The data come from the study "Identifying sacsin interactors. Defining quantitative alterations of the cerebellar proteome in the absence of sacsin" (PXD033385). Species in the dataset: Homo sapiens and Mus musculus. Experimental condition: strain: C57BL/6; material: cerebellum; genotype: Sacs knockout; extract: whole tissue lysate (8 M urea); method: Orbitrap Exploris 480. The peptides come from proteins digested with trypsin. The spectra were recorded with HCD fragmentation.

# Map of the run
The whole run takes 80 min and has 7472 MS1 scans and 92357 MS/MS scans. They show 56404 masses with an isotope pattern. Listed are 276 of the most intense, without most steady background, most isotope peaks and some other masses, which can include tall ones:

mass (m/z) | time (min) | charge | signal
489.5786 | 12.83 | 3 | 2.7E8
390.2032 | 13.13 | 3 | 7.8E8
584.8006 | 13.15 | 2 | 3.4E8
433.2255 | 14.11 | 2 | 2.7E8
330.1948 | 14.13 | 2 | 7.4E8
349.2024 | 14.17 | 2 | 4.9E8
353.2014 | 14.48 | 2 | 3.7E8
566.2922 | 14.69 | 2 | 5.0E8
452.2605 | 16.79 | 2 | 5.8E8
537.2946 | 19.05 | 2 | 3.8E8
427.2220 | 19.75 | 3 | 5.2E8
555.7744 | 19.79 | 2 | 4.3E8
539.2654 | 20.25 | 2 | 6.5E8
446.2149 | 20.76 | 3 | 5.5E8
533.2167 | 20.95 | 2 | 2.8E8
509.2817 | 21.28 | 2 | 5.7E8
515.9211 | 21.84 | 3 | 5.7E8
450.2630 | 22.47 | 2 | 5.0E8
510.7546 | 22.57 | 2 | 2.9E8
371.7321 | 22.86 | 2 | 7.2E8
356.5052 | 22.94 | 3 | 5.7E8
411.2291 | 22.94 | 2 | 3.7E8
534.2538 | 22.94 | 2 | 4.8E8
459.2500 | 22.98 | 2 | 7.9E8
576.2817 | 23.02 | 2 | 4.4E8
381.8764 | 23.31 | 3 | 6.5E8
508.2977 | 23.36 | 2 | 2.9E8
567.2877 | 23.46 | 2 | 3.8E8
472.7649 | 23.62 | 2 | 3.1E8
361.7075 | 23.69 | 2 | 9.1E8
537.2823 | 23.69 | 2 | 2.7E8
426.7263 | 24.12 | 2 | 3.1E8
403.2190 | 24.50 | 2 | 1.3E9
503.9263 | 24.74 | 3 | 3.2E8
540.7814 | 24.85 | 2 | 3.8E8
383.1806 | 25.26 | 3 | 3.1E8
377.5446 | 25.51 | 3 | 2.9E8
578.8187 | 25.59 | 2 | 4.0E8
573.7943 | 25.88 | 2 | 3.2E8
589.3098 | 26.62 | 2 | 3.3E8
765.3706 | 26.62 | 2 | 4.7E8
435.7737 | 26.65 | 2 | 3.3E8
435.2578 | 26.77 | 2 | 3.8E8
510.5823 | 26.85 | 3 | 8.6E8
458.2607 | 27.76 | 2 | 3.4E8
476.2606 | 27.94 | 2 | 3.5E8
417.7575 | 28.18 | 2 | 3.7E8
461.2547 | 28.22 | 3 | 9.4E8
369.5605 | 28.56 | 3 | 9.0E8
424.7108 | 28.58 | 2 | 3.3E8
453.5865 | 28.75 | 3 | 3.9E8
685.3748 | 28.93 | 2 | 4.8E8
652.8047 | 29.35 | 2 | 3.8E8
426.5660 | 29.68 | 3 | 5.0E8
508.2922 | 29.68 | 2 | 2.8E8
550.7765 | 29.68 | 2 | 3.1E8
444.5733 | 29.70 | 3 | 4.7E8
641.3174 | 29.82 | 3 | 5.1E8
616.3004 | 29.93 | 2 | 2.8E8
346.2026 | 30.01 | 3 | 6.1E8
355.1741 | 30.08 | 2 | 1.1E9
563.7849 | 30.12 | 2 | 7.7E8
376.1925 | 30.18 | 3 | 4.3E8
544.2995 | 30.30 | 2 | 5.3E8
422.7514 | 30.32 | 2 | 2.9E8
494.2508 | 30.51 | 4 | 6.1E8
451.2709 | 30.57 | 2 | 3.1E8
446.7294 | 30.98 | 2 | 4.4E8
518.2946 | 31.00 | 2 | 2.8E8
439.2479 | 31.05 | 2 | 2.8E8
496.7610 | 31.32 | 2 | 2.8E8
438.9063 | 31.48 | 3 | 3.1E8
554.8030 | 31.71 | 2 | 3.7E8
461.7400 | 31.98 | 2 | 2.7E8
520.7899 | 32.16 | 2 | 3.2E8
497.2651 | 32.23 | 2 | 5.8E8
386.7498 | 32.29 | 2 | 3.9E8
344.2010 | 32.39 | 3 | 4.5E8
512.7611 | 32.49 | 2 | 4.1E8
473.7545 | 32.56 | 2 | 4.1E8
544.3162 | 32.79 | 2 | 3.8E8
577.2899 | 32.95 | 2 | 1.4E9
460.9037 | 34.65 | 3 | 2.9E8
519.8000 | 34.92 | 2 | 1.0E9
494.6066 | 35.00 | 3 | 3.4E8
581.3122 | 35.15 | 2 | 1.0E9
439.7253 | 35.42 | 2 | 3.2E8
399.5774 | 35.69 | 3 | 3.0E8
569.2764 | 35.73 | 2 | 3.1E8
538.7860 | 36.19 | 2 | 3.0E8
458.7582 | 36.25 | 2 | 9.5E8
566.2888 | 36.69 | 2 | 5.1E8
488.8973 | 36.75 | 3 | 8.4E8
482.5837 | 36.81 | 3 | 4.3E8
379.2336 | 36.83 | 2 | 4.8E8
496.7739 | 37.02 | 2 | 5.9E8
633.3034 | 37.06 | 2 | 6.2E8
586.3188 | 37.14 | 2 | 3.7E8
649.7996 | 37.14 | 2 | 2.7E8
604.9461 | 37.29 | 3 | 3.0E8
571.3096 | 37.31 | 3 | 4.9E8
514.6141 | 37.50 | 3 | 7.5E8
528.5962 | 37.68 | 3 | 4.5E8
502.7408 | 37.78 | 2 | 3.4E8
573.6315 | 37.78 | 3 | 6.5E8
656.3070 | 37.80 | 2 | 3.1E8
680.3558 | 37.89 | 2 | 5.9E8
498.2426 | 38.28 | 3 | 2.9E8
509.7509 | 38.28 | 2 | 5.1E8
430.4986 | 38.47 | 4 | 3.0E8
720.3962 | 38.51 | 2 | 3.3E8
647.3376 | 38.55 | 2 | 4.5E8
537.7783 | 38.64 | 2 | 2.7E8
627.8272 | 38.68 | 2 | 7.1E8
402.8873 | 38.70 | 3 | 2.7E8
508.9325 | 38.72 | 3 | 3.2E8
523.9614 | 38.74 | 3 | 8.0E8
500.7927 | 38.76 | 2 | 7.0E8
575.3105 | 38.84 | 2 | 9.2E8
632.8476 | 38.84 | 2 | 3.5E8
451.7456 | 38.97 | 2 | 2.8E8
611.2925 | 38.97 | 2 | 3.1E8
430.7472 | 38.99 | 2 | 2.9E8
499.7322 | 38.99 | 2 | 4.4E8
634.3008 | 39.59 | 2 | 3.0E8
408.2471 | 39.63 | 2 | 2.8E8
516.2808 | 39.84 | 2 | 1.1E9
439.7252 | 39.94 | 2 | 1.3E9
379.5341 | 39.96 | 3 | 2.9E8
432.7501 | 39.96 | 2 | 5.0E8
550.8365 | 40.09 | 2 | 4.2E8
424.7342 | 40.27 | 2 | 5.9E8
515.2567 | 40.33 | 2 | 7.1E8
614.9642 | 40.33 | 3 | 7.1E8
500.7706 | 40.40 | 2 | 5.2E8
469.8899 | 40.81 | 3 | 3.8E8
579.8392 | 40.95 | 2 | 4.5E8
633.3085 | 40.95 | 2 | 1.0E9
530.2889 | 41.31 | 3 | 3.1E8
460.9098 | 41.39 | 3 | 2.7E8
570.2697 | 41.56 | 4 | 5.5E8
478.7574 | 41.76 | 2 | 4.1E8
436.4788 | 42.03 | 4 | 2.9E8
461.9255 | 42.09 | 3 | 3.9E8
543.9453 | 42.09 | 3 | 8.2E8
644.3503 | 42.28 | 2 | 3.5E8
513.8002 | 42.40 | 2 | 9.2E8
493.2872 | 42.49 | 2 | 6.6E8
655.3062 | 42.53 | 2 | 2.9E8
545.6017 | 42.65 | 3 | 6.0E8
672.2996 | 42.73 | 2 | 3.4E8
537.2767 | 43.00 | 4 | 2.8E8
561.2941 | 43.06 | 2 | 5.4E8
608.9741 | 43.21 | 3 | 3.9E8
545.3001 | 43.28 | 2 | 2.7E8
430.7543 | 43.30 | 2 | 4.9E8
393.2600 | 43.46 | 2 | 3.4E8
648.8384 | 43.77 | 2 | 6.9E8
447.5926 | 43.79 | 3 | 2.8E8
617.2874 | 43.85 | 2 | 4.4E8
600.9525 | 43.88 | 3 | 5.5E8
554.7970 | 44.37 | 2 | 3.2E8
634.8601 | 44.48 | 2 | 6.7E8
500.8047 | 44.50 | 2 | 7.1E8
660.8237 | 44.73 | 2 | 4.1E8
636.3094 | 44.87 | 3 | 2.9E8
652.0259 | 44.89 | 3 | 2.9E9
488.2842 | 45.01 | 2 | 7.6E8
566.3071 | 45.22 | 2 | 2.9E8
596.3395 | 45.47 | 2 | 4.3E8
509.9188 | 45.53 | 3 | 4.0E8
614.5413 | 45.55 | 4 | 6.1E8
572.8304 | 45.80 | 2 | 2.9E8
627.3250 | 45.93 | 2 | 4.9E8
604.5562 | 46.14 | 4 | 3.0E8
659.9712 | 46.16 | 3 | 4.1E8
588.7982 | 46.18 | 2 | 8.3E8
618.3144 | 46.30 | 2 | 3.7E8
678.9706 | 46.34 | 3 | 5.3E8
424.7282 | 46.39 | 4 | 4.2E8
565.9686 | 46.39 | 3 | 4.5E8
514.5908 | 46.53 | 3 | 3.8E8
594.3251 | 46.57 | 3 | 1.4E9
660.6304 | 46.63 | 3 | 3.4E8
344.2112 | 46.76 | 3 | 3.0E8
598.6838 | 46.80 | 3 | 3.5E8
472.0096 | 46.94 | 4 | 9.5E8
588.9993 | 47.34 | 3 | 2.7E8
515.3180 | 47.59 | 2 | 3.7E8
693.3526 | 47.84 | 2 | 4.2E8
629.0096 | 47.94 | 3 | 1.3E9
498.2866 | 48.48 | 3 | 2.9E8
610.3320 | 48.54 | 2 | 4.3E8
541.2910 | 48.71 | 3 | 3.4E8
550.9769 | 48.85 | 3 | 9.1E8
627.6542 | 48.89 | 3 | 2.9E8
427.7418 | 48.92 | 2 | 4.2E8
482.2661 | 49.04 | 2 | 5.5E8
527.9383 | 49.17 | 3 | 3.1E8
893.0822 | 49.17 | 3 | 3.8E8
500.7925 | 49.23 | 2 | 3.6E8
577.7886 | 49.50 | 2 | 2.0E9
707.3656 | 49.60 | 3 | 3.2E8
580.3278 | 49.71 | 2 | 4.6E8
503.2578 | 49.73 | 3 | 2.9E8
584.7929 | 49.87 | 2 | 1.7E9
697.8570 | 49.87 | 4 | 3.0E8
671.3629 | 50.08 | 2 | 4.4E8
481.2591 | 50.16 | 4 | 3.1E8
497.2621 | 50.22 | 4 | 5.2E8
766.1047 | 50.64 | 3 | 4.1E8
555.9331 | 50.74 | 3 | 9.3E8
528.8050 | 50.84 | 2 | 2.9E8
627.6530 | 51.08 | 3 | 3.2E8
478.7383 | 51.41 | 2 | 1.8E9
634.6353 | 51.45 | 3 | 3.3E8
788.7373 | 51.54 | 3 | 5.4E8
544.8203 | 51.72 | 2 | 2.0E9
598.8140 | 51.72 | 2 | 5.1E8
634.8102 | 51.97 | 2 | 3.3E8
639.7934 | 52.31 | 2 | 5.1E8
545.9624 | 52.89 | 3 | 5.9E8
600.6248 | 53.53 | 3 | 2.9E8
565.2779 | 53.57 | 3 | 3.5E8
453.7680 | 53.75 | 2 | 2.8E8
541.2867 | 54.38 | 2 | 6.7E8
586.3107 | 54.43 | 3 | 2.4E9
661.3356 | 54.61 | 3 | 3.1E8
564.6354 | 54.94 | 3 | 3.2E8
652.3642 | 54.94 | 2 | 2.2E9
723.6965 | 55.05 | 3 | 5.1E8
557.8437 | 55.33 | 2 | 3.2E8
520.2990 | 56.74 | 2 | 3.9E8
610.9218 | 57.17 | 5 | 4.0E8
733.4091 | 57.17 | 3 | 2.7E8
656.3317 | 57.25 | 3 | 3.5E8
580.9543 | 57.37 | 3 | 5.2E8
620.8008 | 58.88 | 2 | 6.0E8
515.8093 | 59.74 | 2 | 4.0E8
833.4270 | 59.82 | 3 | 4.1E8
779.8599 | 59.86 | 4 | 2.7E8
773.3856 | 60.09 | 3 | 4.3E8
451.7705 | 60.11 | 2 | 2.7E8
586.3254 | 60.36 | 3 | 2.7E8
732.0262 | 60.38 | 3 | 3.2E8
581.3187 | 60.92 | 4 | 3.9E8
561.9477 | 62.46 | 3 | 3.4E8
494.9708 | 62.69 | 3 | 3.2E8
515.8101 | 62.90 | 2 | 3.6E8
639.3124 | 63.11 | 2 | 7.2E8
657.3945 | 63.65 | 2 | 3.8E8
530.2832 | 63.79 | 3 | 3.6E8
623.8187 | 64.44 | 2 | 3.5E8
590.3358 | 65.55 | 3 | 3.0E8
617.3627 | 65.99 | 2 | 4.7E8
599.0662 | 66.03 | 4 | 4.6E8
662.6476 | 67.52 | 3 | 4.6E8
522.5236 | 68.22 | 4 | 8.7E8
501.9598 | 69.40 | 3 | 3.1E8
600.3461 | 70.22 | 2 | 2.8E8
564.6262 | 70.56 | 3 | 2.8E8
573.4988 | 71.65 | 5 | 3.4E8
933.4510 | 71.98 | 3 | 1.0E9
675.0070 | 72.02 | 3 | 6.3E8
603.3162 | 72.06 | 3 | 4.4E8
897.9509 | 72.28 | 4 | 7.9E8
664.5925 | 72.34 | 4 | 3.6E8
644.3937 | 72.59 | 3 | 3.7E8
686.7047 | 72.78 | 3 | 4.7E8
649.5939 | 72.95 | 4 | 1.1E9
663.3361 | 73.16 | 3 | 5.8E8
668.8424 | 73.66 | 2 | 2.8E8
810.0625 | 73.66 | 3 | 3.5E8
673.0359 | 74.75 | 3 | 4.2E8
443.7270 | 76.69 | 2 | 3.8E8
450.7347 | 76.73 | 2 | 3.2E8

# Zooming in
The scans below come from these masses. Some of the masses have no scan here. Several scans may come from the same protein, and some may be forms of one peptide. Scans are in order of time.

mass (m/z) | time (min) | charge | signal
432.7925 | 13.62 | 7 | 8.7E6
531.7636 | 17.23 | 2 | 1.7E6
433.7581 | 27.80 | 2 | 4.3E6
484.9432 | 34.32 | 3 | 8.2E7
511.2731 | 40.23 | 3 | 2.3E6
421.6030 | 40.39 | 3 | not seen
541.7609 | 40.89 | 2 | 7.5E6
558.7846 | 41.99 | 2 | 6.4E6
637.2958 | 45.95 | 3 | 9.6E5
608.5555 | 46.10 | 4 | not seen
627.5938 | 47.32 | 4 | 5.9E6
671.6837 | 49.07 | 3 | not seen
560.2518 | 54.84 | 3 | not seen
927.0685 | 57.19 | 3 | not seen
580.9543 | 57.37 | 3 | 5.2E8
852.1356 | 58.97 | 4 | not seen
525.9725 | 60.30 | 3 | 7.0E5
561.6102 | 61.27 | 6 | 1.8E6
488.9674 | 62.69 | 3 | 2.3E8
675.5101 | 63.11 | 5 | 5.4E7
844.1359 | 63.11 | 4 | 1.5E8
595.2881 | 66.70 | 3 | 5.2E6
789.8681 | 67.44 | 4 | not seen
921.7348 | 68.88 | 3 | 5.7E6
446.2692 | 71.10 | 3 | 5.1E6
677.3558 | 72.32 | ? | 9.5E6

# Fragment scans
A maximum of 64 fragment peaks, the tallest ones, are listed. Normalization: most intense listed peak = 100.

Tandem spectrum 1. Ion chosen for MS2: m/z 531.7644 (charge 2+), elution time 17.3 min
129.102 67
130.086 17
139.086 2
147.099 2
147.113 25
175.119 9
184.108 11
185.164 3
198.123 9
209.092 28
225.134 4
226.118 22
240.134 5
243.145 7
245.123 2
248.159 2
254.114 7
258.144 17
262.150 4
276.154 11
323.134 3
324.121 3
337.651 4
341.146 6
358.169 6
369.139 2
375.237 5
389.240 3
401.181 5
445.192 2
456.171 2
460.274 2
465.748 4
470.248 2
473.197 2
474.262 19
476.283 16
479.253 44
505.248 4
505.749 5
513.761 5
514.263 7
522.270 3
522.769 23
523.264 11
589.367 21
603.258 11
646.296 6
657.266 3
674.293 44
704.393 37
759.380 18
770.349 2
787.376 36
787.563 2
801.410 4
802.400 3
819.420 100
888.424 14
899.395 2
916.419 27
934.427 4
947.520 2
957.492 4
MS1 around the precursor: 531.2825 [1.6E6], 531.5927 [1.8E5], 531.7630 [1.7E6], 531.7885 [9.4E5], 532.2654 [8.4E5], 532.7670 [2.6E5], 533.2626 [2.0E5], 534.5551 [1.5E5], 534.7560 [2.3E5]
Ion assignments: 129.102 = y1-H2O | 130.086 = y1-NH3 | 147.113 = y1 | 258.144 = y2-H2O | 276.154 = y2 | 337.651 = b6^2+ | 389.240 = y3 | 401.181 = b3 | 460.274 = y4 | 603.258 = b5 | 646.296 = a6 | 657.266 = b6-NH3 | 674.293 = b6 | 759.380 = y7-H2O | 770.349 = b7-NH3 | 787.376 = b7 | 888.424 = y8-H2O | 899.395 = b8-NH3 | 916.419 = b8
Top hit: REDMAALEK - 99%
Source protein: Tubulin alpha-1B chain (Tuba1b, P05213) (or a close relative)

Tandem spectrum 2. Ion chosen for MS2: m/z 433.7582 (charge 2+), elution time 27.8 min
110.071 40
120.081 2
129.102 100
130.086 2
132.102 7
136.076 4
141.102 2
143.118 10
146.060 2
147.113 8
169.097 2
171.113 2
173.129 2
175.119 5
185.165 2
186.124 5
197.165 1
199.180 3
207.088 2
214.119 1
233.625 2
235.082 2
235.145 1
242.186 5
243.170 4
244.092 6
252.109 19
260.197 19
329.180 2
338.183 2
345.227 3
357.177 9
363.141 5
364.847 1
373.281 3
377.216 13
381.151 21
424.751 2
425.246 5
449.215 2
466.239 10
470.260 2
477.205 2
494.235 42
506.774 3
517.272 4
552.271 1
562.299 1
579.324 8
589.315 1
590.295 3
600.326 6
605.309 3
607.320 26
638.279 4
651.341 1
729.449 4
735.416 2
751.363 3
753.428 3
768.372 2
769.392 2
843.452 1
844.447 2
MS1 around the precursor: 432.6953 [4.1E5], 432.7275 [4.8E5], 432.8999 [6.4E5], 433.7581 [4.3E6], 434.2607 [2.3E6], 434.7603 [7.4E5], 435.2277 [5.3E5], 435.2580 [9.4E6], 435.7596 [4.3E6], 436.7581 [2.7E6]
Ion assignments: 110.071 = immonium H | 132.102 = y1 | 235.082 = b2-NH3 | 242.186 = y2-H2O | 243.170 = y2-NH3 | 244.092 = internal NE | 252.109 = b2 | 260.197 = y2 | 357.177 = internal NEI | 363.141 = b3-H2O | 373.281 = y3 | 381.151 = b3 | 424.751 = precursor-H2O^2+ | 425.246 = precursor-NH3^2+ | 466.239 = a4 | 470.260 = internal NEII | 477.205 = b4-NH3 | 494.235 = b4 | 579.324 = a5 | 589.315 = b5-H2O | 590.295 = b5-NH3 | 607.320 = b5 | 729.449 = y6 | 735.416 = b6
Top hit: HNEIIKL - 99%
Source protein: Syntaxin-1B (Stx1b, P61264)

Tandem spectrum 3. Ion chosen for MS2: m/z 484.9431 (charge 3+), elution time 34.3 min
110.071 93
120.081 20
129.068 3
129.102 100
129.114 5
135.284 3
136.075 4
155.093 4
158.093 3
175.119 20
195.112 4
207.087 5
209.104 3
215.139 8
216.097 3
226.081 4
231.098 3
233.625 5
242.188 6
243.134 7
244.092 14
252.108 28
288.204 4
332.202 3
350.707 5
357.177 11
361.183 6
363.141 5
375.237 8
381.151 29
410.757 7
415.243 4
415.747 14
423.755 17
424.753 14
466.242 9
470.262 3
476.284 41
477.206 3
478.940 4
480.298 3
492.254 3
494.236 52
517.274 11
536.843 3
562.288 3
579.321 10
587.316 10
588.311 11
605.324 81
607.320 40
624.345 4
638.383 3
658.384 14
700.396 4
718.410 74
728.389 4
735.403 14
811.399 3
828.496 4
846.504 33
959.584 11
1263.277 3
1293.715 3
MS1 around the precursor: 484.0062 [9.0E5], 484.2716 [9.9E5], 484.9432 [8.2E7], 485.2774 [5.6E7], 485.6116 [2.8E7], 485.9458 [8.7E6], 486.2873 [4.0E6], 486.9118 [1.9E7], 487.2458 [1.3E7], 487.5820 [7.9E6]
Compared with scan 2, the neutral mass is about 586.31 Da heavier. Shared peaks include that scan's b2, b3, b4 and b5. Shifted by that mass: scan 2's y1 to 718.410 (y6 here), y2 to 846.504 (y7 here), y3 to 959.584 (y8 here).
Ion assignments: 110.071 = immonium H | 129.114 = immonium R | 158.093 = y1-NH3 | 175.119 = y1 | 215.139 = internal EI-CO | 216.097 = internal NE-CO | 226.081 = internal NE-H2O | 231.098 = internal ET | 242.188 = internal IK | 243.134 = internal EI | 244.092 = internal NE | 252.108 = b2 | 288.204 = y2 | 350.707 = y6-H2O^2+ | 357.177 = internal NEI | 363.141 = b3-H2O | 375.237 = y3 | 381.151 = b3 | 415.243 = y7-NH3^2+ | 415.747 = b7-H2O^2+ | 423.755 = y7^2+ | 424.753 = b7^2+ | 466.242 = a4 | 470.262 = internal NEII | 476.284 = y4 | 477.206 = b4-NH3 | 478.940 = precursor-H2O^3+ | 480.298 = y8^2+ | 494.236 = b4 | 536.843 = y9^2+ | 579.321 = a5 | 587.316 = y5-H2O | 605.324 = y5 | 607.320 = b5 | 658.384 = y11^2+ | 700.396 = y6-H2O | 718.410 = y6 | 828.496 = y7-H2O | 846.504 = y7 | 959.584 = y8
Top hit: HNEIIKLETSIR - 99%
Source protein: Syntaxin-1B (Stx1b, P61264)

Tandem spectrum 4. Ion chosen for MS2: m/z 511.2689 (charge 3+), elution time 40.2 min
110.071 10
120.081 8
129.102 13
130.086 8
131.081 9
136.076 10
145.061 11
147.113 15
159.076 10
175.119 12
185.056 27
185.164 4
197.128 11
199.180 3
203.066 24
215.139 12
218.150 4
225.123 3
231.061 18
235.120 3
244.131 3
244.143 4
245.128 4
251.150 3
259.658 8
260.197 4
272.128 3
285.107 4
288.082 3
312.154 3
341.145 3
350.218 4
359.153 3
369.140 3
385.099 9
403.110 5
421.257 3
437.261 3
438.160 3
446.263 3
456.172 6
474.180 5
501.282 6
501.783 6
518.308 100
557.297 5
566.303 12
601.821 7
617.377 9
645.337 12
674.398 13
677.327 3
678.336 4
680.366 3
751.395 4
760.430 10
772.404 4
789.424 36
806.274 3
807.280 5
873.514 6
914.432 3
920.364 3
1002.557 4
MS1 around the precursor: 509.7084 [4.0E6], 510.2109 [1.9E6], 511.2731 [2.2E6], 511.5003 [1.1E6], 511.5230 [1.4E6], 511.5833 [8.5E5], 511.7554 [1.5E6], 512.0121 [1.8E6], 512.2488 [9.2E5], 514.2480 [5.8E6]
Ion assignments: 129.102 = y1-H2O | 130.086 = y1-NH3 | 147.113 = y1 | 215.139 = a2 | 225.123 = b2-H2O | 312.154 = b3-H2O | 437.261 = y7^2+ | 501.783 = y8^2+ | 557.297 = y9-H2O^2+ | 566.303 = y9^2+ | 601.821 = y10^2+ | 645.337 = y11^2+ | 760.430 = y6 | 873.514 = y7 | 1002.557 = y8
Top hit: ELSAEELSQRLEK - 99%
Source protein: Eukaryotic translation initiation factor 4 gamma 3 (Eif4g3, Q80XI3)

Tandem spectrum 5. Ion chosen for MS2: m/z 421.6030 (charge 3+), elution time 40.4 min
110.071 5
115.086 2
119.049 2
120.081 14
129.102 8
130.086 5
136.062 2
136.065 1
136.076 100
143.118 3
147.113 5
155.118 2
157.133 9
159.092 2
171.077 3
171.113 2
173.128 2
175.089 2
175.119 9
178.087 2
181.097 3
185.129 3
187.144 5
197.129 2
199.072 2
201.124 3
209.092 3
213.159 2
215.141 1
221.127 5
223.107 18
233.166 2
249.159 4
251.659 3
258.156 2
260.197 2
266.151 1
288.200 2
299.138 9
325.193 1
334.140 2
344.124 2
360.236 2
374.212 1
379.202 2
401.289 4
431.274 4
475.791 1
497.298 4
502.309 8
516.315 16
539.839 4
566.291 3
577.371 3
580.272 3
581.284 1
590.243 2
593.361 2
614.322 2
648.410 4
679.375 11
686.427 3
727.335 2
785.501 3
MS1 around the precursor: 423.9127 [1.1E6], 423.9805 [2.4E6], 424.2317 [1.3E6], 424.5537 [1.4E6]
Ion assignments: 129.102 = y1-H2O | 130.086 = y1-NH3 | 147.113 = y1 | 157.133 = a2 | 185.129 = b2 | 251.659 = y5^2+ | 360.236 = y3 | 431.274 = y4 | 502.309 = y5 | 539.839 = y11^2+ | 577.371 = b6 | 648.410 = b7 | 686.427 = y7 | 785.501 = y8
Top hit: ALLT(-18.01)PVAIAAGRK - 85% / something unlisted - 15%
Source protein: Glutathione reductase, mitochondrial (Gsr, P47791)

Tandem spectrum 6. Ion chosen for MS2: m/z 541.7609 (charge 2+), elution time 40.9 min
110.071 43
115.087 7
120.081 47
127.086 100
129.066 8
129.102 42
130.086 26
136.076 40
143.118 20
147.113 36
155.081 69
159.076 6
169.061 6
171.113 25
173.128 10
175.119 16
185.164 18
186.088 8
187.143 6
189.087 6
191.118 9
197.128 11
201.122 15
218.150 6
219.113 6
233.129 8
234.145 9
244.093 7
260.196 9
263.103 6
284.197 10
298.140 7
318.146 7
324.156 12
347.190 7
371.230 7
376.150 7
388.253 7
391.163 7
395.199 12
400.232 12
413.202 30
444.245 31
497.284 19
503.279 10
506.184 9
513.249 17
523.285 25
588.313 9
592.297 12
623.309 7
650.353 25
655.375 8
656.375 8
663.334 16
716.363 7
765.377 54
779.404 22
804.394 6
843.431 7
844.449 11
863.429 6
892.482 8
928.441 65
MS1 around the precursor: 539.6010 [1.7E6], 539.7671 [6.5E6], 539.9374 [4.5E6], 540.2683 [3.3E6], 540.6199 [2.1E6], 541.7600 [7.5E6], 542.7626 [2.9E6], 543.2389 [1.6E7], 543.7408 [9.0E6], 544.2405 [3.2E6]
Ion assignments: 120.081 = immonium F | 127.086 = a2 | 129.102 = y1-H2O | 130.086 = y1-NH3 | 136.076 = immonium Y | 147.113 = y1 | 155.081 = b2 | 244.093 = internal DQ | 260.196 = y2 | 263.103 = internal DF | 318.146 = b3 | 371.230 = y3-NH3 | 376.150 = internal PYD | 388.253 = y3 | 391.163 = internal FDQ | 503.279 = y4 | 506.184 = internal DFDQ | 513.249 = y8^2+ | 650.353 = y5 | 765.377 = y6 | 928.441 = y7
Top hit: GPYDFDQIK - 99%
Source protein: WD repeat-containing protein 44 (Wdr44, Q6NVE8)

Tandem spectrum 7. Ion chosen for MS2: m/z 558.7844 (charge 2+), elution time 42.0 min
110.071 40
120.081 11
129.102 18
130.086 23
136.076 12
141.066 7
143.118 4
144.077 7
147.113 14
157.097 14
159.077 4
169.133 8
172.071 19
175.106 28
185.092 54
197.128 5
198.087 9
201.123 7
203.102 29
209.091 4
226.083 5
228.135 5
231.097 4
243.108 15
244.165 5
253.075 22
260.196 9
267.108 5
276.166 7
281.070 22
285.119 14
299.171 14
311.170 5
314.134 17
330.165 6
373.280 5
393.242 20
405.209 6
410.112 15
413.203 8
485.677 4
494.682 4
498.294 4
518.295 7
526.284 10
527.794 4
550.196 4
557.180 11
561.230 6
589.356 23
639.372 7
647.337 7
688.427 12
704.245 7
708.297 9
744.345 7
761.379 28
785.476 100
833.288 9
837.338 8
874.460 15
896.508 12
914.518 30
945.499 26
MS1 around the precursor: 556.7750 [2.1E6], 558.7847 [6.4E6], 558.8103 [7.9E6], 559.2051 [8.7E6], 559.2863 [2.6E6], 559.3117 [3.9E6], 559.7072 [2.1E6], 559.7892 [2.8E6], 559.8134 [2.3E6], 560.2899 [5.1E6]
Ion assignments: 144.077 = a1 | 172.071 = b1 | 226.083 = b2-NH3 | 243.108 = b2 | 276.166 = y2 | 405.209 = y3 | 518.295 = y4 | 647.337 = y5 | 744.345 = y6-NH3 | 761.379 = y6 | 874.460 = y7 | 945.499 = y8
Top hit: (+43.01)-QALNEIETR - 90%
Source protein: Syntaxin-1B (Stx1b, P61264)

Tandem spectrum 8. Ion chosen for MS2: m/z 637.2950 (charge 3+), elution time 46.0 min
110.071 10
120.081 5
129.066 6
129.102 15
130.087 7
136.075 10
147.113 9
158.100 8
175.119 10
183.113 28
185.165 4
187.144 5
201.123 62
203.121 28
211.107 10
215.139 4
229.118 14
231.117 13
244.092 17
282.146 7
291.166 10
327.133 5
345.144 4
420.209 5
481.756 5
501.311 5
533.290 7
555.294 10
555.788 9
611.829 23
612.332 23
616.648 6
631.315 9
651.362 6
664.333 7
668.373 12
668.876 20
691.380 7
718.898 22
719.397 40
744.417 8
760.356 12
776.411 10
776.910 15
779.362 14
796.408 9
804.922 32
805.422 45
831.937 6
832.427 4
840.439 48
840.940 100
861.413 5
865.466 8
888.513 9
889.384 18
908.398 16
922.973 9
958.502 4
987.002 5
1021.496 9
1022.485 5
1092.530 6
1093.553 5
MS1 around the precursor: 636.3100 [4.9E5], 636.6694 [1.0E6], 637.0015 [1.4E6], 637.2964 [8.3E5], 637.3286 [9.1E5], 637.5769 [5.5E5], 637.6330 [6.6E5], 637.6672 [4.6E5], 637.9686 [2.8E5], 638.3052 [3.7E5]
Ion assignments: 129.102 = y1-H2O | 130.087 = y1-NH3 | 147.113 = y1 | 291.166 = y3 | 420.209 = y4 | 533.290 = y5 | 631.315 = b6 | 664.333 = y6 | 760.356 = b7 | 779.362 = y7 | 908.398 = y8 | 1021.496 = y9
Top hit: GRTTTNEELEDMLESGK - 90%
Source protein: Syntaxin-1B (Stx1b, P61264)

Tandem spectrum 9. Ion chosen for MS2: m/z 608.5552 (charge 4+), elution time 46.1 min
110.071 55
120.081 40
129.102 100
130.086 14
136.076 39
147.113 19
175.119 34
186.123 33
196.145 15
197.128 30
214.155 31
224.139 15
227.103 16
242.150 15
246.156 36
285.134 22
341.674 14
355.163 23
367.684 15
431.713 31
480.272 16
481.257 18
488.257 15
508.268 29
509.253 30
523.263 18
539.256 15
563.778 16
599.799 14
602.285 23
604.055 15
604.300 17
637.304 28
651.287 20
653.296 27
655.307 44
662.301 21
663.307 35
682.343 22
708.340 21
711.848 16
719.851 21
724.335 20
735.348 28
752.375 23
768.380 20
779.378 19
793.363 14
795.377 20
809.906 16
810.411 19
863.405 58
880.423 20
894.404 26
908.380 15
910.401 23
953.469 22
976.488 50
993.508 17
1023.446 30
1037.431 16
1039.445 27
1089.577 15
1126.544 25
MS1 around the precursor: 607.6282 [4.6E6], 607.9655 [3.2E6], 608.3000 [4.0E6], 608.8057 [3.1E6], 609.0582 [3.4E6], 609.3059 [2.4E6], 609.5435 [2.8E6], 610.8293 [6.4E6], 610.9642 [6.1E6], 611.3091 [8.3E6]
Ion assignments: none
Top hit: no reliable match

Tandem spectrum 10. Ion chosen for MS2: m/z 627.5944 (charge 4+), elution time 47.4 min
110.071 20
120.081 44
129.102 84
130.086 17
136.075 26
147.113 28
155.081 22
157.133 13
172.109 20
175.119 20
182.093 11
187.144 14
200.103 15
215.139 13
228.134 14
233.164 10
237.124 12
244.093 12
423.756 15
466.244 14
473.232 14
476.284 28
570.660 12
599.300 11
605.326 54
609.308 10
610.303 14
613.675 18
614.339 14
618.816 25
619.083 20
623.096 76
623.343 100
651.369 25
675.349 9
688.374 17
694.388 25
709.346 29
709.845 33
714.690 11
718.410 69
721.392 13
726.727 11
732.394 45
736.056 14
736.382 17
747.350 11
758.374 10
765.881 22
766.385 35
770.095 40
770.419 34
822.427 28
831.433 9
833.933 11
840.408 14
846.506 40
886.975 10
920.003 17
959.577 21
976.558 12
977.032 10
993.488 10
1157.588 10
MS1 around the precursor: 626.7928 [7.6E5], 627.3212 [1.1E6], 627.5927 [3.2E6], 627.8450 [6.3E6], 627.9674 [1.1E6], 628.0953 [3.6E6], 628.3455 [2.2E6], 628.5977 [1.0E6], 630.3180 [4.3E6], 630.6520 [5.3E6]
Relative to scan 3, this peptide measures about 1054.54 Da heavier. Shared peaks include that scan's y1, y4, y5, y6, y7, y7^2+ and y8.
Ion assignments: 110.071 = immonium H | 172.109 = a2 | 175.119 = y1 | 182.093 = b2-H2O | 200.103 = b2 | 228.134 = internal LN | 244.093 = internal NE | 423.756 = y7^2+ | 476.284 = y4 | 570.660 = y14^3+ | 605.326 = y5 | 613.675 = y15^3+ | 623.096 = precursor-H2O^4+ | 623.343 = precursor-NH3^4+ | 651.369 = y16^3+ | 694.388 = y17^3+ | 709.346 = b12-H2O^2+ | 709.845 = b12-NH3^2+ | 718.410 = y6 | 732.394 = y18^3+ | 765.881 = b13-H2O^2+ | 766.385 = b13-NH3^2+ | 770.095 = y19^3+ | 822.427 = b14-H2O^2+ | 831.433 = b14^2+ | 846.506 = y7 | 886.975 = b15-NH3^2+ | 920.003 = y15^2+ | 959.577 = y8 | 976.558 = y16^2+
Top hit: QALNEIETRHNEIIKLETSIR - 99%
Source protein: Syntaxin-1B (Stx1b, P61264)

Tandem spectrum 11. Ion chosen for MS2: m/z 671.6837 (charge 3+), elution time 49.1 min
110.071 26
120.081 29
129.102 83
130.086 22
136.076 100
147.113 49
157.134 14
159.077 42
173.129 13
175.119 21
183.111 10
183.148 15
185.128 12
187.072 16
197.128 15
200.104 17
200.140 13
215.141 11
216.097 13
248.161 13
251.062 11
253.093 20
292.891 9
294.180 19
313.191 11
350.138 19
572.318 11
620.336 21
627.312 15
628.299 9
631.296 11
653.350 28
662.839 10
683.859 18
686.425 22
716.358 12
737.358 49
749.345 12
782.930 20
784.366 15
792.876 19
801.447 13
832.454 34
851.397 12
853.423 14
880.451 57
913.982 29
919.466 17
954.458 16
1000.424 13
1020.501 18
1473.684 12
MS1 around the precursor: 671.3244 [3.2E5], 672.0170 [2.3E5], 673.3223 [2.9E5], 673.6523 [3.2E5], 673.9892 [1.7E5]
Ion assignments: 129.102 = y1-H2O | 130.086 = y1-NH3 | 136.076 = immonium Y | 147.113 = y1 | 159.077 = a2 | 187.072 = b2 | 248.161 = y2 | 350.138 = b3 | 782.930 = y13^2+ | 832.454 = y14^2+ | 880.451 = y7 | 913.982 = y15^2+ | 919.466 = b8 | 1020.501 = b9
Top hit: DAYVSRLNTIYQNNLTK - 99%
Source protein: Glutathione reductase, mitochondrial (Gsr, P47791)

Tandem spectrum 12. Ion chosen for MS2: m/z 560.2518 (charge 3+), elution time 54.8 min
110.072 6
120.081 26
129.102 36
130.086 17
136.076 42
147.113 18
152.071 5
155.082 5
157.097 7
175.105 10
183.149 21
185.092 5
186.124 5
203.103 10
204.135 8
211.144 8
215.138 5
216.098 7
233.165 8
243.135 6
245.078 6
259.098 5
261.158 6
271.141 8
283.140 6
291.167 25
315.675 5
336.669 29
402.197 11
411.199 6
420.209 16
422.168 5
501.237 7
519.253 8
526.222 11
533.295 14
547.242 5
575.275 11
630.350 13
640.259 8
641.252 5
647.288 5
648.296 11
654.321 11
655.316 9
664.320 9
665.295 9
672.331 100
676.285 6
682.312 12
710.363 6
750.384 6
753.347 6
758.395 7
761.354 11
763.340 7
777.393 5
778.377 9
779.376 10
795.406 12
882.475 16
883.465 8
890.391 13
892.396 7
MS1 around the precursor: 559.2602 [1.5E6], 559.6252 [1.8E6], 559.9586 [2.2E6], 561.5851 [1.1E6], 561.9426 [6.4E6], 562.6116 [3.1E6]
Ion assignments: 129.102 = y1-H2O | 130.086 = y1-NH3 | 147.113 = y1 | 175.105 = a2 | 185.092 = b2-H2O | 186.124 = y2-H2O | 203.103 = b2 | 204.135 = y2 | 291.167 = y3 | 402.197 = y4-H2O | 420.209 = y4 | 533.295 = y5 | 547.242 = b5 | 676.285 = b6 | 761.354 = y7 | 890.391 = y8
Top hit: TTTNEELED(-18.01)MLESGK - 30% / TTTNEE(-18.01)LEDMLESGK - 20% / TTTNEELE(-18.01)DMLESGK - 15% / TTT(-18.01)NEELEDMLESGK - 10% / something unlisted - 25%
Localization is not certain.
Source protein: Syntaxin-1B (Stx1b, P61264), if the peptide is right

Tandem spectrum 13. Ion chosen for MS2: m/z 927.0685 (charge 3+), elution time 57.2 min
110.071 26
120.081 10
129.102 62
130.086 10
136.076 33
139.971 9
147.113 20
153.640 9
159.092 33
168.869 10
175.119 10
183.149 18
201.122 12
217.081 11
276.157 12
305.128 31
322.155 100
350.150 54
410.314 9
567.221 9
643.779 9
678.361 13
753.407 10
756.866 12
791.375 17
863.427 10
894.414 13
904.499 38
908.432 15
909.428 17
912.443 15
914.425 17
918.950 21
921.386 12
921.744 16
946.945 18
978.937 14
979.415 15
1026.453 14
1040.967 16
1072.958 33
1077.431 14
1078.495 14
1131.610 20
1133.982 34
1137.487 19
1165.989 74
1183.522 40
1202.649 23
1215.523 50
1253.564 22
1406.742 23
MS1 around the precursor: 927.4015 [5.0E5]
Ion assignments: 120.081 = immonium F | 129.102 = y1-H2O | 130.086 = y1-NH3 | 136.076 = immonium Y | 147.113 = y1 | 159.092 = immonium W | 217.081 = internal SE | 276.157 = y2 | 322.155 = a2 | 350.150 = b2 | 678.361 = y6 | 756.866 = y13^2+ | 914.425 = y16^2+ | 921.386 = precursor-NH3^3+ | 978.937 = y17^2+ | 1040.967 = y19-CH4SO^2+ | 1072.958 = y19^2+ | 1137.487 = y20^2+ | 1165.989 = y21^2+ | 1215.523 = y22^2+
Top hit: WYVGEGMEEGEFSEAREDM(+15.99)AALEK - 90%
Source protein: Tubulin alpha-1B chain (Tuba1b, P05213) (or a close relative)

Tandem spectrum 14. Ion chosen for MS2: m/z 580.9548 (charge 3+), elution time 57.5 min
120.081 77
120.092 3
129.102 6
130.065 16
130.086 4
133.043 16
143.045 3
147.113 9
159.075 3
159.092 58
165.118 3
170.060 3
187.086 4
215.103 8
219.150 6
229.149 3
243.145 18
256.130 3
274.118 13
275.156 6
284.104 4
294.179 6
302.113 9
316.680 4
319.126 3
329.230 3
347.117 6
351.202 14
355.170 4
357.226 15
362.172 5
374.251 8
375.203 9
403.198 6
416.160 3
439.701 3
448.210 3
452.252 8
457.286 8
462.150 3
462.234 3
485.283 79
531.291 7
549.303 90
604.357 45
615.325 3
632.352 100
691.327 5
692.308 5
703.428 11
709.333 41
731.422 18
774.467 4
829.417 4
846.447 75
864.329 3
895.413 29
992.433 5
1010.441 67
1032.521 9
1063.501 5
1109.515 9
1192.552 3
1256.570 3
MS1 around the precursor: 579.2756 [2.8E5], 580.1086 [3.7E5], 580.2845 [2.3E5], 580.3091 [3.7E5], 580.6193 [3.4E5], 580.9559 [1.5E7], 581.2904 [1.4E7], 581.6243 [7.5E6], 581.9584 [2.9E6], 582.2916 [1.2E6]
Ion assignments: 120.081 = immonium F | 129.102 = y1-H2O | 130.086 = y1-NH3 | 133.043 = immonium C(cam) | 147.113 = y1 | 159.075 = internal TG | 159.092 = immonium W | 215.103 = internal VD | 243.145 = b4^2+ | 256.130 = internal PTG | 274.118 = internal DW-CO | 275.156 = y5^2+ | 294.179 = y2 | 302.113 = internal DW | 316.680 = b5^2+ | 329.230 = a3 | 347.117 = internal WC(+57.02) | 351.202 = y3 | 355.170 = y6^2+ | 357.226 = b3 | 362.172 = internal FVD | 375.203 = internal QFV | 403.198 = internal PTGF | 416.160 = internal C(+57.02)PTG | 439.701 = y7-NH3^2+ | 448.210 = y7^2+ | 452.252 = y4 | 457.286 = a4 | 485.283 = b4 | 531.291 = y5-H2O | 549.303 = y5 | 604.357 = a5 | 615.325 = b5-NH3 | 632.352 = b5 | 691.327 = y6-H2O | 692.308 = y6-NH3 | 703.428 = a6 | 709.333 = y6 | 731.422 = b6 | 829.417 = b7-NH3 | 846.447 = b7 | 895.413 = y7 | 992.433 = y8-H2O | 1010.441 = y8 | 1032.521 = b8 | 1109.515 = y9 | 1192.552 = b9 | 1256.570 = y10
Top hit: RSIQFVDWC(+57.02)PTGFK - 99%
Source protein: Tubulin alpha-1B chain (Tuba1b, P05213) (or a close relative)

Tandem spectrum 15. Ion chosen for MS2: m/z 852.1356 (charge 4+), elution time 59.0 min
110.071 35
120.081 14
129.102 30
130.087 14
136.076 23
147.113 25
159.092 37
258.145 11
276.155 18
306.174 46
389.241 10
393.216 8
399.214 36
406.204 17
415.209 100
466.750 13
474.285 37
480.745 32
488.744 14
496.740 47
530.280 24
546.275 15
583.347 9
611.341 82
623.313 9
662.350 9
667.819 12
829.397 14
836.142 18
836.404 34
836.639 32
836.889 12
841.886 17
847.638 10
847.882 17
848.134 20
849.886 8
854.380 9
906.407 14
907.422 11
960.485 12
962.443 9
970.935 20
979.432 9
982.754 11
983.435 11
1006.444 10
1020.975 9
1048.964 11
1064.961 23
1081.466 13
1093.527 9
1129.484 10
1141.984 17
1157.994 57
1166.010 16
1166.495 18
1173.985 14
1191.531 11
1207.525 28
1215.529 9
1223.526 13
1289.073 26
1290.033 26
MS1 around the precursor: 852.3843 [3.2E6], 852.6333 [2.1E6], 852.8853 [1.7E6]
Against scan 1, this peptide measures about 2343.00 Da heavier. Shared peaks include that scan's y1, y2 and y3.
Ion assignments: 110.071 = immonium H | 120.081 = immonium F | 129.102 = y1-H2O | 130.087 = y1-NH3 | 136.076 = immonium Y | 147.113 = y1 | 159.092 = immonium W | 258.145 = y2-H2O | 276.155 = y2 | 306.174 = b5^2+ | 389.241 = y3 | 399.214 = b6^2+ | 474.285 = b4 | 480.745 = b7^2+ | 530.280 = b8^2+ | 583.347 = a5 | 611.341 = b5 | 623.313 = b10^2+ | 847.638 = precursor-H2O^4+ | 847.882 = precursor-NH3^4+ | 848.134 = precursor-NH3^4+ isotope | 849.886 = y15^2+ | 854.380 = b14^2+ | 960.485 = b7 | 982.754 = b25^3+ | 1006.444 = b26^3+ | 1141.984 = y21-CH4SO^2+ | 1173.985 = y21^2+ | 1191.531 = y22-CH4SO^2+ | 1223.526 = y22^2+
Top hit: RAFVHWYVGEGM(+15.99)EEGEFSEAREDM(+15.99)AALEK - 90%
Source protein: Tubulin alpha-1B chain (Tuba1b, P05213) (or a close relative)

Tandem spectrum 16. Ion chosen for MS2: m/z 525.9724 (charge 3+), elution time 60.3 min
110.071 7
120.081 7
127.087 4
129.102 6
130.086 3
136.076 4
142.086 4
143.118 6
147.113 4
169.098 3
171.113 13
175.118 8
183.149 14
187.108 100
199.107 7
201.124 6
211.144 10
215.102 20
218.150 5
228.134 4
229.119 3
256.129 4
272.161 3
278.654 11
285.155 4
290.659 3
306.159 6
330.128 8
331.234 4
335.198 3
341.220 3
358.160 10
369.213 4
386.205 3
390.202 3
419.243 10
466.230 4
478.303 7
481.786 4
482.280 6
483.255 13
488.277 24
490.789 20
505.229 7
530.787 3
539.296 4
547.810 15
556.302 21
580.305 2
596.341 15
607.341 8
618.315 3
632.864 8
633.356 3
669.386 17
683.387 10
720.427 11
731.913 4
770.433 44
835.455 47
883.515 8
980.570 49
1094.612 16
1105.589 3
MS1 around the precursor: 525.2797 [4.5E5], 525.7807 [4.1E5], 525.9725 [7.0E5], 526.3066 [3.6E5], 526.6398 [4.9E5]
Ion assignments: 110.071 = immonium H | 143.118 = internal GI-CO | 171.113 = internal GI | 175.118 = y1 | 183.149 = a2 | 199.107 = internal PT | 211.144 = b2 | 228.134 = internal IN | 256.129 = internal PTG | 272.161 = internal TGI | 278.654 = y4^2+ | 285.155 = internal GIN | 306.159 = y2 | 335.198 = y5^2+ | 341.220 = a4 | 369.213 = b4 | 386.205 = internal TGIN | 419.243 = y3 | 481.786 = y8-H2O^2+ | 482.280 = y8-NH3^2+ | 483.255 = internal PTGIN | 488.277 = y13^3+ | 490.789 = y8^2+ | 539.296 = y9-NH3^2+ | 547.810 = y9^2+ | 556.302 = y4 | 580.305 = internal PTGINP | 596.341 = b6 | 632.864 = y11^2+ | 669.386 = y5 | 683.387 = y12^2+ | 731.913 = y13^2+ | 770.433 = y6 | 883.515 = y7 | 980.570 = y8 | 1094.612 = y9
Top hit: LPTGINPLTLHIMR - 99%
Source protein: WD repeat-containing protein 44 (Wdr44, Q6NVE8)
Another precursor seems to contribute: DVDLEFLAK (2+), giving 147.113 = y1 | 215.102 = b2 | 218.150 = y2 | 330.128 = b3 | 331.234 = y3 | 478.303 = y4 | 607.341 = y5 | 720.427 = y6 | 835.455 = y7

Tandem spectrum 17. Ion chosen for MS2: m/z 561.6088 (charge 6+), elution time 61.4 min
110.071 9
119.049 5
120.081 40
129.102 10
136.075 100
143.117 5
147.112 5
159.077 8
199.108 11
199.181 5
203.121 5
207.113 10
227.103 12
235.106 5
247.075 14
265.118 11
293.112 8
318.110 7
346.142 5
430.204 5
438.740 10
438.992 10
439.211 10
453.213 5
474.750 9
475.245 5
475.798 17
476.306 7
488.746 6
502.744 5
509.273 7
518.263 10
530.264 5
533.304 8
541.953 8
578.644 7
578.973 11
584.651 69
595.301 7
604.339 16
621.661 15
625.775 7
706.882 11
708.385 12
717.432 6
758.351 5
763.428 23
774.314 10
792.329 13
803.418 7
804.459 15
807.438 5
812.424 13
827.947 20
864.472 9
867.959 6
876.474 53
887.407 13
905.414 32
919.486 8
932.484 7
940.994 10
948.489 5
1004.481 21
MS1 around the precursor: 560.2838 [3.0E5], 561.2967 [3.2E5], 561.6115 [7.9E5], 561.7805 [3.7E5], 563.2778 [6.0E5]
Ion assignments: 110.071 = immonium H | 120.081 = immonium F | 129.102 = y1-H2O | 136.075 = immonium Y | 147.112 = y1 | 159.077 = internal GT | 199.108 = internal EP-CO | 207.113 = internal AY-CO | 227.103 = internal EP | 235.106 = internal AY | 247.075 = internal MD | 265.118 = internal YE-CO | 293.112 = internal YE | 318.110 = internal MDA | 346.142 = b6^2+ | 453.213 = b8^2+ | 502.744 = b9^2+ | 533.304 = y4 | 584.651 = y15^3+ | 604.339 = y5 | 625.775 = b11^2+ | 706.882 = y12^2+ | 717.432 = y6 | 763.428 = y13^2+ | 774.314 = b7-H2O | 792.329 = b7 | 804.459 = y7 | 827.947 = y14^2+ | 867.959 = y15-NH3^2+ | 876.474 = y15^2+ | 887.407 = b8-H2O | 905.414 = b8 | 919.486 = y8 | 932.484 = y16-NH3^2+ | 940.994 = y16^2+ | 1004.481 = b9
Top hit: FFDHSGTLVMDAYEPEISRLHDSLATERK - 99%
Source protein: Signal peptidase complex subunit 2 (Spcs2, Q9CYN2)

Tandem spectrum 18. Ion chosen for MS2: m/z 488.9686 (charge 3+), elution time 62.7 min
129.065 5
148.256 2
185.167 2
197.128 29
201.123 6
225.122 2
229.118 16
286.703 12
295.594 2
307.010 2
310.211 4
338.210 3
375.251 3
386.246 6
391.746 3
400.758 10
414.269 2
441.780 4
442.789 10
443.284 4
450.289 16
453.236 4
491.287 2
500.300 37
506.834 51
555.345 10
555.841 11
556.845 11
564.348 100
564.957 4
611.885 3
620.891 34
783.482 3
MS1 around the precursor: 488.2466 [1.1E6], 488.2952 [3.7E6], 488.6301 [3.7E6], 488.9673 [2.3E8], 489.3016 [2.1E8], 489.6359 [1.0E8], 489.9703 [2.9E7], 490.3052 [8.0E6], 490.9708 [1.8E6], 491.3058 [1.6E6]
Ion assignments: 197.128 = a2 | 201.123 = internal ID-CO | 225.122 = b2 | 229.118 = internal ID | 286.703 = y4^2+ | 310.211 = a3 | 338.210 = b3 | 400.758 = y6^2+ | 441.780 = y7-NH3^2+ | 450.289 = y7^2+ | 453.236 = b4 | 506.834 = y8^2+ | 555.345 = y9-H2O^2+ | 555.841 = y9-NH3^2+ | 564.348 = y9^2+ | 611.885 = y10-H2O^2+ | 620.891 = y10^2+ | 783.482 = y6-NH3
Top hit: (-18.01)-EIIDLVLDRIRK - 75% / something unlisted - 25%
Source protein: Tubulin alpha-1B chain (Tuba1b, P05213) (or a close relative), if the peptide is right

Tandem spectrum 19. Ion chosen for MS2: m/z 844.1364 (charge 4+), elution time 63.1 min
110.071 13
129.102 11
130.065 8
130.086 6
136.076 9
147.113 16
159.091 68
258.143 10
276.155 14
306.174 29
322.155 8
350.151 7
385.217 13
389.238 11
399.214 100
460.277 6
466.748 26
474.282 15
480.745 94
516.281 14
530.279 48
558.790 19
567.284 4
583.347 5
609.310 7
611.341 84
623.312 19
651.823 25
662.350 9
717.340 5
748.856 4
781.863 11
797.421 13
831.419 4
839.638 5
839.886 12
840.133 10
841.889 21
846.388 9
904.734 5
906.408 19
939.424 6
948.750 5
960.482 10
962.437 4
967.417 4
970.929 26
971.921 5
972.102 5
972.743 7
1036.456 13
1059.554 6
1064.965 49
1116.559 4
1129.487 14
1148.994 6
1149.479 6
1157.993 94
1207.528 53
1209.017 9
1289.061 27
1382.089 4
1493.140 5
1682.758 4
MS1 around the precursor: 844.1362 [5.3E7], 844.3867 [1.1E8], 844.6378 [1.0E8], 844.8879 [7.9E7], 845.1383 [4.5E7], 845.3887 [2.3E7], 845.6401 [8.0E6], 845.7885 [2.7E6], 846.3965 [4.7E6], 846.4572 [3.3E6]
Against scan 15, this peptide measures about 32.00 Da lighter. The peaks in common include that scan's b6^2+, b7, b7^2+, b8^2+, b10^2+, y1, y2 and y3. Moved by the same mass, divided by the ion's charge: scan 15's y21^2+ to 1157.993, y22^2+ to 1207.528.
Ion assignments: 110.071 = immonium H | 129.102 = y1-H2O | 130.086 = y1-NH3 | 136.076 = immonium Y | 147.113 = y1 | 159.091 = immonium W | 258.143 = y2-H2O | 276.155 = y2 | 306.174 = b5^2+ | 322.155 = internal WY-CO | 350.151 = internal WY | 389.238 = y3 | 399.214 = b6^2+ | 460.277 = y4 | 474.282 = b4 | 480.745 = b7^2+ | 530.279 = b8^2+ | 558.790 = b9^2+ | 567.284 = y10^2+ | 583.347 = a5 | 611.341 = b5 | 623.312 = b10^2+ | 651.823 = b11^2+ | 662.350 = y6 | 717.340 = b12^2+ | 748.856 = y13^2+ | 781.863 = b13^2+ | 797.421 = b6 | 839.638 = precursor-H2O^4+ | 839.886 = precursor-NH3^4+ | 840.133 = precursor-NH3^4+ isotope | 841.889 = y15^2+ | 846.388 = b14^2+ | 904.734 = b23^3+ | 939.424 = b16^2+ | 960.482 = b7 | 967.417 = y25^3+ | 970.929 = y17^2+ | 1036.456 = y18^2+ | 1059.554 = b8 | 1064.965 = y19^2+ | 1129.487 = y20^2+ | 1148.994 = y21-H2O^2+ | 1149.479 = y21-NH3^2+ | 1157.993 = y21^2+ | 1207.528 = y22^2+ | 1289.061 = y23^2+ | 1382.089 = y24^2+ | 1493.140 = b26^2+ | 1682.758 = y15
Top hit: RAFVHWYVGEGMEEGEFSEAREDMAALEK - 98%
Source protein: Tubulin alpha-1B chain (Tuba1b, P05213) (or a close relative)

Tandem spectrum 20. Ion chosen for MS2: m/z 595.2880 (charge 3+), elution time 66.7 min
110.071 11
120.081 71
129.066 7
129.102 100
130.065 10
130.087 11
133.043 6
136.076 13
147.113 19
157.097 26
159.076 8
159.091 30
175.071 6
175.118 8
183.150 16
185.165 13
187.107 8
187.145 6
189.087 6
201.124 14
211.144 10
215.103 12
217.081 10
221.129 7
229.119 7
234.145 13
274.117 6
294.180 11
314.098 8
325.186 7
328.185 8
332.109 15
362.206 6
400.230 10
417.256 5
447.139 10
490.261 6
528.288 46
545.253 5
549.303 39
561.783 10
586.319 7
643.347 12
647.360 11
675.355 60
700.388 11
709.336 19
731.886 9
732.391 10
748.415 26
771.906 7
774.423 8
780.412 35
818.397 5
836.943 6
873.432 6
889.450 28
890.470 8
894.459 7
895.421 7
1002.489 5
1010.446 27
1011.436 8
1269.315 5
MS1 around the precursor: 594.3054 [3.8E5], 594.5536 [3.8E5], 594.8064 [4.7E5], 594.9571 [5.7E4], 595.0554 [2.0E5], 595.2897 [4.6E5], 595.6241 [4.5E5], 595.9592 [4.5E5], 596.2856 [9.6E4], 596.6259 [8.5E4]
Against scan 14, this peptide measures about 43.00 Da heavier. Shared peaks include scan 14's y1, y2, y5, y6, y7 and y8. Moved by the same mass: that scan's b3 to 400.230, b4 to 528.288, b5 to 675.355, b6 to 774.423, b7 to 889.450.
Ion assignments: 120.081 = immonium F | 129.102 = y1-H2O | 130.087 = y1-NH3 | 133.043 = immonium C(cam) | 147.113 = y1 | 159.091 = immonium W | 294.180 = y2 | 400.230 = b3 | 528.288 = b4 | 549.303 = y5 | 647.360 = a5 | 675.355 = b5 | 709.336 = y6 | 774.423 = b6 | 889.450 = b7 | 895.421 = y7 | 1010.446 = y8
Top hit: (+43.01)-RSIQFVDWC(+57.02)PTGFK - 80% / something unlisted - 20%
Source protein: Tubulin alpha-1B chain (Tuba1b, P05213) (or a close relative), if the peptide is right

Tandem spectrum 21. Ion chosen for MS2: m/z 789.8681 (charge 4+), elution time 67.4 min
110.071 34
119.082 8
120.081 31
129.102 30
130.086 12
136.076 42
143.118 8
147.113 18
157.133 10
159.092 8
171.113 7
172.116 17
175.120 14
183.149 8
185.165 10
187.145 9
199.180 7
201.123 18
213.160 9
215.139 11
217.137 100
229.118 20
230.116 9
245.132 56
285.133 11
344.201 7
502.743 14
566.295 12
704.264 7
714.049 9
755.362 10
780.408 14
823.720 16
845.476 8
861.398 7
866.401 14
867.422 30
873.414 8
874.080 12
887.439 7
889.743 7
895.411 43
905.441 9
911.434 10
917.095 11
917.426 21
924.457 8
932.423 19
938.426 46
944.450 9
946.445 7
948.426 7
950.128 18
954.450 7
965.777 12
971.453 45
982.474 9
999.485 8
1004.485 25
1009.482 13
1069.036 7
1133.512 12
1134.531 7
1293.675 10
Ion assignments: 110.071 = immonium H | 136.076 = immonium Y | 175.120 = y1 | 185.165 = internal LV-CO | 201.123 = internal VE-CO | 213.160 = internal LV | 217.137 = a2 | 229.118 = internal VE | 245.132 = b2 | 344.201 = b3 | 502.743 = y8^2+ | 566.295 = y4 | 755.362 = y12^2+ | 823.720 = y20^3+ | 866.401 = y21^3+ | 867.422 = y7 | 895.411 = y22^3+ | 938.426 = y23^3+ | 954.450 = y15^2+ | 971.453 = y24^3+ | 1004.485 = y8 | 1133.512 = y9 | 1134.531 = b10
Top hit: MLVESQGEM(+15.99)IDRIEYNVEHSVDYVER - 99%
Source protein: Syntaxin-1B (Stx1b, P61264)

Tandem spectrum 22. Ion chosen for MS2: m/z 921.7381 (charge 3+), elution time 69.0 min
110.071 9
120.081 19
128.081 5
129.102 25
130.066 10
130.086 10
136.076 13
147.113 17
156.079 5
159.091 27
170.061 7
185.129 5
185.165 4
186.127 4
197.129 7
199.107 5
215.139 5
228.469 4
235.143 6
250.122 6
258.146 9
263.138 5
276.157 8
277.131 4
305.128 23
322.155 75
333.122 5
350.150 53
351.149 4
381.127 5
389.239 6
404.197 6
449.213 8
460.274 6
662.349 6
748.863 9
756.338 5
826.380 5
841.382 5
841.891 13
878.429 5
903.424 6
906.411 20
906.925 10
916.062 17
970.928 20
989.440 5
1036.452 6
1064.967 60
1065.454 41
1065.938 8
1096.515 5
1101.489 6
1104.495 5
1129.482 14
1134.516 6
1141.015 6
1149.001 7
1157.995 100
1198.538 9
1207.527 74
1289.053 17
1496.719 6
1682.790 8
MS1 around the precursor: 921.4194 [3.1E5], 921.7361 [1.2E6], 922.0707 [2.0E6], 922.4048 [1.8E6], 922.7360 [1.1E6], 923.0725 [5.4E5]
Against scan 13, the neutral mass is about 15.99 Da lighter. Recurring here: that scan's b2, y1 and y2. Shifted by that mass, divided by the ion's charge: scan 13's y13^2+ to 748.863, y17^2+ to 970.928, y19^2+ to 1064.967, y20^2+ to 1129.482, y21^2+ to 1157.995.
Ion assignments: 120.081 = immonium F | 129.102 = y1-H2O | 130.066 = y2-NH3^2+ | 130.086 = y1-NH3 | 136.076 = immonium Y | 147.113 = y1 | 159.091 = immonium W | 185.129 = internal AL | 235.143 = internal YV-CO | 258.146 = y2-H2O | 263.138 = internal YV | 276.157 = y2 | 322.155 = a2 | 350.150 = b2 | 389.239 = y3 | 449.213 = b3 | 460.274 = y4 | 662.349 = y6 | 748.863 = y13^2+ | 841.891 = y15^2+ | 906.411 = y8 | 916.062 = precursor-NH3^3+ | 970.928 = y17^2+ | 1036.452 = y18^2+ | 1064.967 = y19^2+ | 1129.482 = y20^2+ | 1149.001 = y21-H2O^2+ | 1157.995 = y21^2+ | 1198.538 = y22-H2O^2+ | 1207.527 = y22^2+ | 1289.053 = y23^2+ | 1496.719 = y13 | 1682.790 = y15
Top hit: WYVGEGMEEGEFSEAREDMAALEK - 99%
Source protein: Tubulin alpha-1B chain (Tuba1b, P05213) (or a close relative)

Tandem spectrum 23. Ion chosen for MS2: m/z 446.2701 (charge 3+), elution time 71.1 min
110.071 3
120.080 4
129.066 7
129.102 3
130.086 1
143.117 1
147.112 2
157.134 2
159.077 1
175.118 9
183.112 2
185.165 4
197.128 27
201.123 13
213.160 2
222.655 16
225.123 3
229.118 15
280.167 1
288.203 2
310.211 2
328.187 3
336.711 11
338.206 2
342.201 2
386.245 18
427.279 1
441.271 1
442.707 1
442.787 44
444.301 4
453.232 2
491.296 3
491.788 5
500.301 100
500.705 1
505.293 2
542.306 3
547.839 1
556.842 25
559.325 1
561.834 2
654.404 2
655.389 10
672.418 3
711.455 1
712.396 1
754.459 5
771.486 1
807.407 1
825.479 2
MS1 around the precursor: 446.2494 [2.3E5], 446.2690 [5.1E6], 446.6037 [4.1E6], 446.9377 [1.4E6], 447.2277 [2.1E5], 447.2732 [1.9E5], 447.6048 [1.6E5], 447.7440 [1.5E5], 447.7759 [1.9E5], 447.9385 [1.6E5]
Ion assignments: 175.118 = y1 | 185.165 = internal LV-CO | 197.128 = a2 | 201.123 = internal ID-CO | 213.160 = internal LV | 222.655 = y3^2+ | 225.123 = b2 | 229.118 = internal ID | 280.167 = y4^2+ | 288.203 = y2 | 310.211 = a3 | 328.187 = internal DLV | 336.711 = y5^2+ | 338.206 = b3 | 342.201 = internal IID | 386.245 = y6^2+ | 427.279 = y3-NH3 | 441.271 = internal IDLV | 442.787 = y7^2+ | 444.301 = y3 | 453.232 = b4 | 491.296 = y8-H2O^2+ | 491.788 = y8-NH3^2+ | 500.301 = y8^2+ | 542.306 = y4-NH3 | 547.839 = y9-H2O^2+ | 556.842 = y9^2+ | 559.325 = y4 | 654.404 = y5-H2O | 655.389 = y5-NH3 | 672.418 = y5 | 754.459 = y6-NH3 | 771.486 = y6
Top hit: (-18.01)-EIIDLVLDRIR - 75% / something unlisted - 25%
Source protein: Tubulin alpha-1B chain (Tuba1b, P05213) (or a close relative), if the peptide is right

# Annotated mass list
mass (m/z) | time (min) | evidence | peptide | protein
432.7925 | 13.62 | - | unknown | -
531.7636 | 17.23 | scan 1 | REDMAALEK | Tuba1b (or a close relative)
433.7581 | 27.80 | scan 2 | HNEIIKL | Stx1b
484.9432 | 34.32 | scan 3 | HNEIIKLETSIR | Stx1b
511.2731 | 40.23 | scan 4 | ELSAEELSQRLEK | Eif4g3
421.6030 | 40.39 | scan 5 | ALLT(-18.01)PVAIAAGRK | Gsr
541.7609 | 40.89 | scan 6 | GPYDFDQIK | Wdr44
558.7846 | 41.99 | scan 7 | (+43.01)-QALNEIETR | Stx1b
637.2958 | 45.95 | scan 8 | GRTTTNEELEDMLESGK | Stx1b
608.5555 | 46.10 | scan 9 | unknown | -
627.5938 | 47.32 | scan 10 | QALNEIETRHNEIIKLETSIR | Stx1b
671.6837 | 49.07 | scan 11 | DAYVSRLNTIYQNNLTK | Gsr
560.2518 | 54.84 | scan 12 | TTTNEELED(-18.01)MLESGK (only a guess) | Stx1b, if the peptide is right
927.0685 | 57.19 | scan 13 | WYVGEGMEEGEFSEAREDM(+15.99)AALEK | Tuba1b (or a close relative)
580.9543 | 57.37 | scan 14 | RSIQFVDWC(+57.02)PTGFK | Tuba1b (or a close relative)
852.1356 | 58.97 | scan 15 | RAFVHWYVGEGM(+15.99)EEGEFSEAREDM(+15.99)AALEK | Tuba1b (or a close relative)
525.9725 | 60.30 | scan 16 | LPTGINPLTLHIMR | Wdr44
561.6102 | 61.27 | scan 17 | FFDHSGTLVMDAYEPEISRLHDSLATERK | Spcs2
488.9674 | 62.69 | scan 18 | (-18.01)-EIIDLVLDRIRK (uncertain) | Tuba1b (or a close relative), if the peptide is right
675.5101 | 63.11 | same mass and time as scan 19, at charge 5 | RAFVHWYVGEGMEEGEFSEAREDMAALEK | Tuba1b (or a close relative)
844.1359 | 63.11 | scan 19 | RAFVHWYVGEGMEEGEFSEAREDMAALEK | Tuba1b (or a close relative)
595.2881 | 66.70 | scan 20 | (+43.01)-RSIQFVDWC(+57.02)PTGFK (uncertain) | Tuba1b (or a close relative), if the peptide is right
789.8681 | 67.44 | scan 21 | MLVESQGEM(+15.99)IDRIEYNVEHSVDYVER | Stx1b
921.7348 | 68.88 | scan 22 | WYVGEGMEEGEFSEAREDMAALEK | Tuba1b (or a close relative)
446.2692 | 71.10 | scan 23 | (-18.01)-EIIDLVLDRIR (uncertain) | Tuba1b (or a close relative), if the peptide is right
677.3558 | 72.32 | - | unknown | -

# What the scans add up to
- Scans 1, 13, 14, 15, 19 and 22: 4 peptides of Tubulin alpha-1B chain (Tuba1b, P05213). These scans cover residues 339-352 and 402-430 of its 451 residues. Each could also come from a close relative. Scans 18, 20 and 23 may belong here too.
- Scans 2, 3, 7, 8, 10 and 21: 6 peptides of Syntaxin-1B (Stx1b, P61264). These scans cover residues 156-172, 189-209 and 220-245 of its 288 residues. Scan 12 may belong here too.
- Scans 5 and 11: 2 peptides of Glutathione reductase, mitochondrial (Gsr, P47791). These scans cover residues 126-142 and 358-370 of its 500 residues.
- Scans 6 and 16: 2 peptides of WD repeat-containing protein 44 (Wdr44, Q6NVE8). These scans cover residues 379-392 and 495-503 of its 915 residues.